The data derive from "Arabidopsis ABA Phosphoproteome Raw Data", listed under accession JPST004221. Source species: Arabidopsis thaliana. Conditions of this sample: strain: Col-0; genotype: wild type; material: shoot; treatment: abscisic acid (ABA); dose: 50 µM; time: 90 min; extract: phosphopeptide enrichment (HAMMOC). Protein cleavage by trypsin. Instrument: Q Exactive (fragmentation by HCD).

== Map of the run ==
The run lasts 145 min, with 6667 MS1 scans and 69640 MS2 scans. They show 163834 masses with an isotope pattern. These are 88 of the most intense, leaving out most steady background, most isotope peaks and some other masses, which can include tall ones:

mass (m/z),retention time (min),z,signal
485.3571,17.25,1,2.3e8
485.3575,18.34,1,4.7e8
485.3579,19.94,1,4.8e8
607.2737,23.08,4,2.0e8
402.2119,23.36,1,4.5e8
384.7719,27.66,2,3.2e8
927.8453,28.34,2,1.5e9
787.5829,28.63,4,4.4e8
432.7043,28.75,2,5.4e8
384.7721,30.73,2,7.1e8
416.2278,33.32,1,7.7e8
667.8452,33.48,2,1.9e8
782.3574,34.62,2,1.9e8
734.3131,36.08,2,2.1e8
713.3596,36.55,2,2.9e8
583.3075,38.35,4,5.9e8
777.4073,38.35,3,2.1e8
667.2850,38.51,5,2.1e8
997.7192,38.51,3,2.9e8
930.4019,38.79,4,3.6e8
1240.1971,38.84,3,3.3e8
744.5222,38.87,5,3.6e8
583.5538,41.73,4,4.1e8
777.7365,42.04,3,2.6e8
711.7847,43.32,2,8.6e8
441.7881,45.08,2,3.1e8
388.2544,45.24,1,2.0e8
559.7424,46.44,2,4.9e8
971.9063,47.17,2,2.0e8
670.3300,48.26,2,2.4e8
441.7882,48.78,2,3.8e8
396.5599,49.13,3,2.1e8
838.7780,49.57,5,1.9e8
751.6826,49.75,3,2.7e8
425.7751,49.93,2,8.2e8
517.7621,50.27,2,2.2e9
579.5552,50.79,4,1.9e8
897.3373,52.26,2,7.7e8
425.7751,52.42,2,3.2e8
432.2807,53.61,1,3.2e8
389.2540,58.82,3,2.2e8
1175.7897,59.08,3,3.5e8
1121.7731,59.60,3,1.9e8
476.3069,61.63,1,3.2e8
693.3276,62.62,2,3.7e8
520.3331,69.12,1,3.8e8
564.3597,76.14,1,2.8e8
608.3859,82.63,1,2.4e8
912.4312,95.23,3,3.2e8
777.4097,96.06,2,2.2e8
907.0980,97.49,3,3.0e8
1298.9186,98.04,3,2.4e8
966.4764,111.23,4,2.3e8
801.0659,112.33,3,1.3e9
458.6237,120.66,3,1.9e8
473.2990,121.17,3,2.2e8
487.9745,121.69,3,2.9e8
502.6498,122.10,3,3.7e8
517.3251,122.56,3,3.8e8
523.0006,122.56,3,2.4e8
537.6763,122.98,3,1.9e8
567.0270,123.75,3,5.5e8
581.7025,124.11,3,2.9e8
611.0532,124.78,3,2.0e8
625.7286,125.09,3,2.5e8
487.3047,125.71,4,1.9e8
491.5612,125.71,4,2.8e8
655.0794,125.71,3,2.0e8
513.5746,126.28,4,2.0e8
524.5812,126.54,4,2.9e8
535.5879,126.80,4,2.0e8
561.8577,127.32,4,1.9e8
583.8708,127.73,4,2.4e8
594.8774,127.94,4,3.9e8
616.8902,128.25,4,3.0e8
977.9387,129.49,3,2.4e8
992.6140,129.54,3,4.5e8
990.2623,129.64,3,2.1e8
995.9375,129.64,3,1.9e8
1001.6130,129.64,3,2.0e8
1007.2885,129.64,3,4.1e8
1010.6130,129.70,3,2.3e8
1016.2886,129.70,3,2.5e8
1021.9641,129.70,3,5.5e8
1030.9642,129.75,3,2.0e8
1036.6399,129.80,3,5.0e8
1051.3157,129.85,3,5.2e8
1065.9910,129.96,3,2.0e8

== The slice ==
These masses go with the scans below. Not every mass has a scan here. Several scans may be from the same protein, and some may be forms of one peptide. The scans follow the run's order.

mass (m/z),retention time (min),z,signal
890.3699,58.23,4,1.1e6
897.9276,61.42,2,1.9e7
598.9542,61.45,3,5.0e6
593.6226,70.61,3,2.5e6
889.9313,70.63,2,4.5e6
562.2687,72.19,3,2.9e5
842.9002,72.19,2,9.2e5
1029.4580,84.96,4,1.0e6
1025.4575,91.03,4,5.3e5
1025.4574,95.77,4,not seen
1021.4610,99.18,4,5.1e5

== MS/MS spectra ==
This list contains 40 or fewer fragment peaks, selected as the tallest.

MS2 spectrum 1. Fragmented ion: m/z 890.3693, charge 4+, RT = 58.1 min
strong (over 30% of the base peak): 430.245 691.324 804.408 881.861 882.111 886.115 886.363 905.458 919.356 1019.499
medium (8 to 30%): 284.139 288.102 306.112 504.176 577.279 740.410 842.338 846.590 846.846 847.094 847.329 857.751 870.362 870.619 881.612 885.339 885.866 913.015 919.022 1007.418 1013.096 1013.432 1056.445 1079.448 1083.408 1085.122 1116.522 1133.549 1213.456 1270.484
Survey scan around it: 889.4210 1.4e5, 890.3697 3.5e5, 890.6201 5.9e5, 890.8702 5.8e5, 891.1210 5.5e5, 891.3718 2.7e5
What each peak is: {"y(3)": 430.245, "y(4)": 577.279, "y(5)": 691.324, "y(6)": 804.408, "y(7)": 905.458, "y(8)": 1019.499, "y(9)": 1133.549, "y(28)³⁺": 1013.096, "y(30)³⁺": 1085.122, "b(3)": 306.112, "b(22)²⁺": 1083.408, "b(24)²⁺": 1213.456, "b(25)²⁺": 1270.484, "b(25)³⁺": 847.329, "b(26)³⁺": 885.339, "b(27)³⁺": 919.022, "y(6)-CH4SO": 740.410, "y(9)-NH3": 1116.522, "b(3)-H2O": 288.102, "b(5)-H2O": 504.176, "precursor-H2O⁴⁺": 885.866, "precursor-NH3⁴⁺": 886.115, "int. PW": 284.139, "precursor-NH3⁴⁺ iso1": 886.363, "b(27)³⁺ iso1": 919.356, "y(28)³⁺ iso1": 1013.432}
Proposed peptide: GTM[Oxidation]SESSC[Carbamidomethyl]GGGHGS[Phospho]PIHQSTGGPYNNTINM[Oxidation]PWK
Chance of being right: 55%
Alternatives: GTM[Oxidation]SESSC[Carbamidomethyl]GGGHGSPIHQS[Phospho]TGGPYNNTINM[Oxidation]PWK (10%); GTM[Oxidation]SESS[Phospho]C[Carbamidomethyl]GGGHGSPIHQSTGGPYNNTINM[Oxidation]PWK (10%); GTM[Oxidation]SES[Phospho]SC[Carbamidomethyl]GGGHGSPIHQSTGGPYNNTINM[Oxidation]PWK (5%); anything else (20%)
Protein: AT-hook motif nuclear-localized protein 10 (AHL10, O22812), if the peptide is right

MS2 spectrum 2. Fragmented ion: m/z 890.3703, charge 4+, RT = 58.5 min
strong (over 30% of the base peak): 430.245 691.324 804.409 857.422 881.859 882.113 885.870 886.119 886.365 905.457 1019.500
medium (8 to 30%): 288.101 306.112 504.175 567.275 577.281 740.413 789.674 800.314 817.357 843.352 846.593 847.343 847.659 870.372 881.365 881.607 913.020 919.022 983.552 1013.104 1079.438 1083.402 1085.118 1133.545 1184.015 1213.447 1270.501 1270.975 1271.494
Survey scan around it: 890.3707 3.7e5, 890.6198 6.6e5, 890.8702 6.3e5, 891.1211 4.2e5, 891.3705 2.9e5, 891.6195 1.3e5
What each peak is: {"y(3)": 430.245, "y(4)": 577.281, "y(5)": 691.324, "y(6)": 804.409, "y(7)": 905.457, "y(8)": 1019.500, "y(9)": 1133.545, "y(9)²⁺": 567.275, "y(28)³⁺": 1013.104, "y(30)³⁺": 1085.118, "b(3)": 306.112, "b(22)²⁺": 1083.402, "b(27)³⁺": 919.022, "y(6)-CH4SO": 740.413, "b(3)-H2O": 288.101, "b(5)-H2O": 504.175, "precursor-H2O⁴⁺": 885.870, "precursor-NH3⁴⁺": 886.119, "precursor-NH3⁴⁺ iso1": 886.365}
Proposed peptide: GTM[Oxidation]SESSC[Carbamidomethyl]GGGHGS[Phospho]PIHQSTGGPYNNTINM[Oxidation]PWK
Chance of being right: 55%
Alternatives: GTM[Oxidation]SESSC[Carbamidomethyl]GGGHGSPIHQS[Phospho]TGGPYNNTINM[Oxidation]PWK (10%); GTM[Oxidation]SESS[Phospho]C[Carbamidomethyl]GGGHGSPIHQSTGGPYNNTINM[Oxidation]PWK (10%); GTM[Oxidation]SES[Phospho]SC[Carbamidomethyl]GGGHGSPIHQSTGGPYNNTINM[Oxidation]PWK (5%); anything else (20%)
Protein: AT-hook motif nuclear-localized protein 10 (AHL10, O22812), if the peptide is right

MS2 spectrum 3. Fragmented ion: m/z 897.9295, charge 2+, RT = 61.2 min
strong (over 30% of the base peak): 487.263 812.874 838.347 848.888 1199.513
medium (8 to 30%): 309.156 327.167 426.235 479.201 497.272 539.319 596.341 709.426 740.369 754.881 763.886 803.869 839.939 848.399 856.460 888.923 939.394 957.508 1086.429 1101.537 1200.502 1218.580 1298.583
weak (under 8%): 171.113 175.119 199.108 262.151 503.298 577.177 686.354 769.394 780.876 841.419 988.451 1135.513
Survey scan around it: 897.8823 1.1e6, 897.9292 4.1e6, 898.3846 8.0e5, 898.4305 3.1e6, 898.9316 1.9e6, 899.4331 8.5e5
What each peak is: {"y(1)": 175.119, "y(2)": 262.151, "y(4)": 487.263, "y(7)": 838.347, "y(8)": 939.394, "y(9)": 1086.429, "y(10)": 1199.513, "y(11)": 1298.583, "y(14)²⁺": 812.874, "y(15)²⁺": 848.399, "b(2)": 171.113, "b(5)": 497.272, "b(6)": 596.341, "b(7)": 709.426, "b(8)": 856.460, "b(9)": 957.508, "y(7)-H3PO4": 740.369, "y(8)-H3PO4": 841.419, "y(9)-H3PO4": 988.451, "y(10)-H3PO4": 1101.537, "y(10)-CH4SO": 1135.513, "y(14)-H3PO4²⁺": 763.886, "y(14)-CH4SO²⁺": 780.876, "y(14)-H2O²⁺": 803.869, "precursor-H2O²⁺": 888.923, "int. PT": 199.108, "int. PTQ-H2O": 309.156, "int. PTQ": 327.167, "int. PTQV": 426.235, "int. PTQVL": 539.319, "int. PTQVLM[Oxidation]": 686.354}
Proposed peptide: VAPTQVLM[Oxidation]TPSS[Phospho]PQSR
Chance of being right: 85%
Alternatives: VAPTQVLM[Oxidation]TPS[Phospho]SPQSR (10%)
Protein: AT-hook motif nuclear-localized protein 10 (AHL10, O22812)

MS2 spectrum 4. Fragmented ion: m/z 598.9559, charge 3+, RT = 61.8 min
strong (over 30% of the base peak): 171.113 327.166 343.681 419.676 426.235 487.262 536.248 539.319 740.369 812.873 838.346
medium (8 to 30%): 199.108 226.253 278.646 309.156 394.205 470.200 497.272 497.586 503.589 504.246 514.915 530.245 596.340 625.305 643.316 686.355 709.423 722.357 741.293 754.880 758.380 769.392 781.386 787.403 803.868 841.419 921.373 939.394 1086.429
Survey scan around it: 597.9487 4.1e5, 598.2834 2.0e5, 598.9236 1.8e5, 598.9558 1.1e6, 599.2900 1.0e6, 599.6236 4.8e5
The same neutral mass as scan 3, in a different charge state. The peaks in common include scan 3's b(5), b(6), b(7), y(4), y(7), y(8), y(9) and y(14)²⁺.
What each peak is: {"y(4)": 487.262, "y(6)": 741.293, "y(7)": 838.346, "y(7)²⁺": 419.676, "y(8)": 939.394, "y(8)²⁺": 470.200, "y(9)": 1086.429, "y(14)²⁺": 812.873, "b(2)": 171.113, "b(5)": 497.272, "b(6)": 596.340, "b(7)": 709.423, "y(5)-H3PO4²⁺": 278.646, "y(6)-H3PO4": 643.316, "y(7)-H3PO4": 740.369, "y(8)-H3PO4": 841.419, "y(14)-H2O²⁺": 803.868, "int. PT": 199.108, "int. PTQ-H2O": 309.156, "int. PTQ": 327.166, "int. PTQV": 426.235, "int. PTQVL": 539.319, "int. PTQVLM[Oxidation]": 686.355}
Proposed peptide: VAPTQVLM[Oxidation]TPSS[Phospho]PQSR
Chance of being right: 95%
Alternatives: nothing close
Protein: AT-hook motif nuclear-localized protein 10 (AHL10, O22812)

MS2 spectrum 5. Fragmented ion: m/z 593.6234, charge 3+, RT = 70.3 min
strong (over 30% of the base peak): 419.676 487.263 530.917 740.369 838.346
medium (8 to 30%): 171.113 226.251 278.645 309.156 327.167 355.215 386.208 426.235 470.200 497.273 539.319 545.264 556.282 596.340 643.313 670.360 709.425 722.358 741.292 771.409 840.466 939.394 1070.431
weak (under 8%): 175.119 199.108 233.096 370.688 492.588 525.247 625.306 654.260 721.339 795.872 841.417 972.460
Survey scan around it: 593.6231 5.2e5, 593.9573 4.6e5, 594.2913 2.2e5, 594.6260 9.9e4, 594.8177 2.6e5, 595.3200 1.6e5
Relative to scan 3, the neutral mass is about 16.00 Da lighter. The peaks in common include that scan's b(2), b(5), b(6), b(7), y(1), y(4), y(7) and y(8). Moved by the same mass: scan 3's b(8) to 840.466, y(9) to 1070.431.
What each peak is: {"y(1)": 175.119, "y(4)": 487.263, "y(5)": 654.260, "y(6)": 741.292, "y(7)": 838.346, "y(7)²⁺": 419.676, "y(8)": 939.394, "y(8)²⁺": 470.200, "y(9)": 1070.431, "b(2)": 171.113, "b(5)": 497.273, "b(6)": 596.340, "b(7)": 709.425, "b(8)": 840.466, "y(5)-H3PO4": 556.282, "y(5)-H3PO4²⁺": 278.645, "y(6)-H3PO4": 643.313, "y(7)-H3PO4": 740.369, "y(7)-H3PO4²⁺": 370.688, "y(8)-H3PO4": 841.417, "y(9)-H3PO4": 972.460, "y(14)-H2O²⁺": 795.872, "int. PT": 199.108, "int. MT": 233.096, "int. PTQ-H2O": 309.156, "int. PTQ": 327.167, "int. PTQV": 426.235, "int. PTQVL": 539.319, "int. PTQVLM": 670.360}
Proposed peptide: VAPTQVLMTPSS[Phospho]PQSR
Chance of being right: 99%
Alternatives: nothing close
Protein: AT-hook motif nuclear-localized protein 10 (AHL10, O22812)

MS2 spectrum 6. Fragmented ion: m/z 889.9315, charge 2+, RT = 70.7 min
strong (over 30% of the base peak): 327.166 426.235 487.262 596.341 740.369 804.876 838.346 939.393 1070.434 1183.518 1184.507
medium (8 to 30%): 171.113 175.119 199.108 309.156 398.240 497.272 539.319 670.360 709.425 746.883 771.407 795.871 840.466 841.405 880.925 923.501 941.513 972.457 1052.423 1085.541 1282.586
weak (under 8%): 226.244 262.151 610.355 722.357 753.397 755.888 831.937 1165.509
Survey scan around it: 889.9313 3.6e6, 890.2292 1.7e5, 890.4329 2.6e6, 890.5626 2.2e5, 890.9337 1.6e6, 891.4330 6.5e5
The same neutral mass as scan 5, at another charge and at about the same time. Recurring here: scan 5's b(6), b(7), b(8), y(1), y(4), y(7), y(8) and y(9).
What each peak is: {"y(1)": 175.119, "y(2)": 262.151, "y(4)": 487.262, "y(7)": 838.346, "y(8)": 939.393, "y(9)": 1070.434, "y(10)": 1183.518, "y(11)": 1282.586, "y(14)²⁺": 804.876, "b(2)": 171.113, "b(5)": 497.272, "b(6)": 596.341, "b(7)": 709.425, "b(8)": 840.466, "b(9)": 941.513, "y(7)-H3PO4": 740.369, "y(9)-H3PO4": 972.457, "y(9)-H2O": 1052.423, "y(10)-H3PO4": 1085.541, "y(10)-H2O": 1165.509, "y(14)-H3PO4²⁺": 755.888, "y(14)-H2O²⁺": 795.871, "b(9)-H2O": 923.501, "precursor-H2O²⁺": 880.925, "int. PT": 199.108, "int. PTQ-H2O": 309.156, "int. PTQ": 327.166, "int. PTQV": 426.235, "int. PTQVL": 539.319, "int. PTQVLM": 670.360}
Proposed peptide: VAPTQVLMTPSS[Phospho]PQSR
Chance of being right: 85%
Alternatives: VAPTQVLMTPS[Phospho]SPQSR (15%)
Protein: AT-hook motif nuclear-localized protein 10 (AHL10, O22812)

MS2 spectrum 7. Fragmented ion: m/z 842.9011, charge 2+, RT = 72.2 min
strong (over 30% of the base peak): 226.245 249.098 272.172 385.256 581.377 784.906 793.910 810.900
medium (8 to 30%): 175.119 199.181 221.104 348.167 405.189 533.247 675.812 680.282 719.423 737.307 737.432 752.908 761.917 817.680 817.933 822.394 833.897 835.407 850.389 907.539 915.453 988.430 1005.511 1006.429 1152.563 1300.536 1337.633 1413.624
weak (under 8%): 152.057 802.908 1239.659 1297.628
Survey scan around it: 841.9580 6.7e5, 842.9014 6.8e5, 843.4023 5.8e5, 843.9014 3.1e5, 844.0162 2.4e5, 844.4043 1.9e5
What each peak is: {"y(1)": 175.119, "y(2)": 272.172, "y(3)": 385.256, "y(5)": 581.377, "y(7)": 835.407, "y(9)": 1005.511, "y(12)": 1337.633, "b(2)": 249.098, "b(3)": 348.167, "b(4)": 405.189, "b(5)": 533.247, "b(6)": 680.282, "b(7)": 737.307, "b(8)": 850.389, "b(12)": 1300.536, "b(13)": 1413.624, "y(7)-H3PO4": 737.432, "y(9)-H3PO4": 907.539, "y(12)-H3PO4": 1239.659, "a(2)": 221.104, "a(8)": 822.394, "precursor-H3PO4²⁺": 793.910, "precursor-CH4SO²⁺": 810.900, "precursor-H2O²⁺": 833.897}
Proposed peptide: [Gln->pyro-Glu]-QHVGQM[Oxidation]GLSS[Phospho]PVLPR
Chance of being right: 85%
Alternatives: [Gln->pyro-Glu]-QHVGQM[Oxidation]GLS[Phospho]SPVLPR (10%)
Protein: AT-hook motif nuclear-localized protein 10 (AHL10, O22812)

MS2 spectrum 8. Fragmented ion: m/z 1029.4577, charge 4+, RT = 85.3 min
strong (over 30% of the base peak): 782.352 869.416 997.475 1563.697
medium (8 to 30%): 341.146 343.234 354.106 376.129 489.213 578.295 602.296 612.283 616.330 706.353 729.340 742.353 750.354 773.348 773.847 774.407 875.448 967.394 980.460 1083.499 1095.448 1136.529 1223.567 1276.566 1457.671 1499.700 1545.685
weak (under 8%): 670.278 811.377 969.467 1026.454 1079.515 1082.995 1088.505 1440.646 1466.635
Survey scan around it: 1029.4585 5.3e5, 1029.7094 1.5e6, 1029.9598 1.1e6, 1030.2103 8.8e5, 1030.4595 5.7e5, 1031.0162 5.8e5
What each peak is: {"y(3)": 343.234, "y(6)": 616.330, "y(8)": 774.407, "y(9)": 875.448, "y(11)": 1079.515, "y(12)": 1136.529, "y(13)": 1223.567, "y(13)²⁺": 612.283, "y(16)": 1466.635, "y(17)": 1563.697, "y(17)²⁺": 782.352, "y(21)²⁺": 1026.454, "y(22)²⁺": 1082.995, "b(3)": 354.106, "b(8)": 967.394, "b(9)": 1095.448, "y(17)-CH4SO": 1499.700, "y(17)-H2O": 1545.685, "y(17)-CH4SO²⁺": 750.354, "y(17)-H2O²⁺": 773.348, "b(6)-H3PO4": 578.295, "b(7)-H3PO4": 706.353, "b(8)-H3PO4": 869.416, "b(9)-H3PO4": 997.475, "int. PGGE": 341.146, "int. NM[Oxidation]N": 376.129, "int. LNM[Oxidation]N": 489.213, "int. PPQQYQ": 742.353, "y(17)-H2O²⁺ iso1": 773.847, "y(22)²⁺ iso1": 1083.499}
Proposed peptide: SVS[Phospho]PPQQYQPNSAGENSVLNM[Oxidation]NLPGGESGGM[Oxidation]TGTGSEPVK
Chance of being right: 60%
Alternatives: S[Phospho]VSPPQQYQPNSAGENSVLNM[Oxidation]NLPGGESGGM[Oxidation]TGTGSEPVK (30%)
Protein: AT-hook motif nuclear-localized protein 10 (AHL10, O22812)

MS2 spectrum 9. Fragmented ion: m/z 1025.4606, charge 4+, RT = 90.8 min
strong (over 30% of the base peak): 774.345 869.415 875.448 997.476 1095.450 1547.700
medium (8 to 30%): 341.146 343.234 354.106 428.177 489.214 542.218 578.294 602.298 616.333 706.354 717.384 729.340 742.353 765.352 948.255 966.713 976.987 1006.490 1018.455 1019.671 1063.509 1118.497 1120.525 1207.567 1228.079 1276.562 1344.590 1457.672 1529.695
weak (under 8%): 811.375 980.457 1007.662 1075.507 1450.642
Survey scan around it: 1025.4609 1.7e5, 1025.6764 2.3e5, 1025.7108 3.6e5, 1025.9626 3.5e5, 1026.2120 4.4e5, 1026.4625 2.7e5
What each peak is: {"y(3)": 343.234, "y(6)": 616.333, "y(7)": 717.384, "y(9)": 875.448, "y(10)": 1006.490, "y(11)": 1063.509, "y(12)": 1120.525, "y(13)": 1207.567, "y(16)": 1450.642, "y(17)": 1547.700, "y(17)²⁺": 774.345, "y(21)²⁺": 1018.455, "b(3)": 354.106, "b(9)": 1095.450, "y(17)-H2O": 1529.695, "y(17)-H2O²⁺": 765.352, "b(6)-H3PO4": 578.294, "b(7)-H3PO4": 706.354, "b(8)-H3PO4": 869.415, "b(9)-H3PO4": 997.476, "int. PGGE": 341.146, "int. PGGES": 428.177, "int. LNM[Oxidation]N": 489.214, "int. PPQQYQ": 742.353}
Proposed peptide: SVS[Phospho]PPQQYQPNSAGENSVLNM[Oxidation]NLPGGESGGMTGTGSEPVK
Chance of being right: 55%
Alternatives: S[Phospho]VSPPQQYQPNSAGENSVLNM[Oxidation]NLPGGESGGMTGTGSEPVK (35%)
Protein: AT-hook motif nuclear-localized protein 10 (AHL10, O22812)

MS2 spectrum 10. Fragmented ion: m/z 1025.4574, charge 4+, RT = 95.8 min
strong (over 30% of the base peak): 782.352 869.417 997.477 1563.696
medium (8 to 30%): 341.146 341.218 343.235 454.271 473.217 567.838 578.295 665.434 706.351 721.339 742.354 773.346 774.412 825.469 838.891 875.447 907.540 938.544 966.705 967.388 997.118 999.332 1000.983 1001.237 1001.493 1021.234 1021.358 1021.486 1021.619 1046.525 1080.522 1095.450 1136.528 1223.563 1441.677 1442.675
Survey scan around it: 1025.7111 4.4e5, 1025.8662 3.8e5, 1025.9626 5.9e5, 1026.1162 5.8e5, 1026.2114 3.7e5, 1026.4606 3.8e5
What each peak is: {"y(3)": 343.235, "y(9)": 875.447, "y(12)": 1136.528, "y(13)": 1223.563, "y(17)": 1563.696, "y(17)²⁺": 782.352, "y(18)²⁺": 838.891, "b(8)": 967.388, "b(9)": 1095.450, "y(4)-H2O": 454.271, "y(17)-H2O²⁺": 773.346, "b(6)-H3PO4": 578.295, "b(7)-H3PO4": 706.351, "b(8)-H3PO4": 869.417, "b(9)-H3PO4": 997.477, "int. PGGE": 341.146, "int. LNMN": 473.217, "int. PPQQYQ": 742.354}
Proposed peptide: SVS[Phospho]PPQQYQPNSAGENSVLNMNLPGGESGGM[Oxidation]TGTGSEPVK
Chance of being right: 60%
Alternatives: S[Phospho]VSPPQQYQPNSAGENSVLNMNLPGGESGGM[Oxidation]TGTGSEPVK (30%)
Protein: AT-hook motif nuclear-localized protein 10 (AHL10, O22812)

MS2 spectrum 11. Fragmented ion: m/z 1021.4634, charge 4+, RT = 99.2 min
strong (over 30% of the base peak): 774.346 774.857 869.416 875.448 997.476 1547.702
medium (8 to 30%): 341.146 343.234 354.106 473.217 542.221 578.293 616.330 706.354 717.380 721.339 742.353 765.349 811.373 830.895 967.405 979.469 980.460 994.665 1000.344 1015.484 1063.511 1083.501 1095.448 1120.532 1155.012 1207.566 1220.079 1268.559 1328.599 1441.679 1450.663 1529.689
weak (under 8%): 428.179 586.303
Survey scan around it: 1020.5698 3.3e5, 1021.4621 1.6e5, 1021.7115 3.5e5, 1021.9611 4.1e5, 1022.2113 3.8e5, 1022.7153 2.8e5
What each peak is: {"y(3)": 343.234, "y(6)": 616.330, "y(7)": 717.380, "y(9)": 875.448, "y(11)": 1063.511, "y(12)": 1120.532, "y(13)": 1207.566, "y(16)": 1450.663, "y(17)": 1547.702, "y(17)²⁺": 774.346, "y(18)²⁺": 830.895, "b(3)": 354.106, "b(9)": 1095.448, "y(17)-H2O": 1529.689, "y(17)-H2O²⁺": 765.349, "b(6)-H3PO4": 578.293, "b(7)-H3PO4": 706.354, "b(8)-H3PO4": 869.416, "b(9)-H3PO4": 997.476, "int. PGGE": 341.146, "int. PGGES": 428.179, "int. LNMN": 473.217, "int. PPQQYQ": 742.353}
Proposed peptide: SVS[Phospho]PPQQYQPNSAGENSVLNMNLPGGESGGMTGTGSEPVK
Chance of being right: 55%
Alternatives: S[Phospho]VSPPQQYQPNSAGENSVLNMNLPGGESGGMTGTGSEPVK (35%)
Protein: AT-hook motif nuclear-localized protein 10 (AHL10, O22812)

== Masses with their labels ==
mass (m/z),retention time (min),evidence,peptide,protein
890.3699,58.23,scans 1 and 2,GTM[Oxidation]SESSC[Carbamidomethyl]GGGHGS[Phospho]PIHQSTGGPYNNTINM[Oxidation]PWK (uncertain),"AHL10, if the peptide is right"
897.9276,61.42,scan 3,VAPTQVLM[Oxidation]TPSS[Phospho]PQSR (site uncertain),AHL10
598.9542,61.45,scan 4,VAPTQVLM[Oxidation]TPSS[Phospho]PQSR,AHL10
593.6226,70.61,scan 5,VAPTQVLMTPSS[Phospho]PQSR,AHL10
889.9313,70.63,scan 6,VAPTQVLMTPSS[Phospho]PQSR (site uncertain),AHL10
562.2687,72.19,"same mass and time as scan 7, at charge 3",[Gln->pyro-Glu]-QHVGQM[Oxidation]GLSS[Phospho]PVLPR (site uncertain),AHL10
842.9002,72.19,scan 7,[Gln->pyro-Glu]-QHVGQM[Oxidation]GLSS[Phospho]PVLPR (site uncertain),AHL10
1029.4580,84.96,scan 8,SVS[Phospho]PPQQYQPNSAGENSVLNM[Oxidation]NLPGGESGGM[Oxidation]TGTGSEPVK (site uncertain),AHL10
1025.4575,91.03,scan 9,SVS[Phospho]PPQQYQPNSAGENSVLNM[Oxidation]NLPGGESGGMTGTGSEPVK (site uncertain),AHL10
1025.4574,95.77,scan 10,SVS[Phospho]PPQQYQPNSAGENSVLNMNLPGGESGGM[Oxidation]TGTGSEPVK (site uncertain),AHL10
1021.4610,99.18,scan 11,SVS[Phospho]PPQQYQPNSAGENSVLNMNLPGGESGGMTGTGSEPVK (site uncertain),AHL10

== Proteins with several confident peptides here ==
- Scans 3, 4, 5, 6, 7, 8, 9, 10 and 11: 3 peptides of AT-hook motif nuclear-localized protein 10 (AHL10, O22812). These scans cover residues 58-97 and 288-318 of its 351 residues. Scans 1 and 2 may belong here too.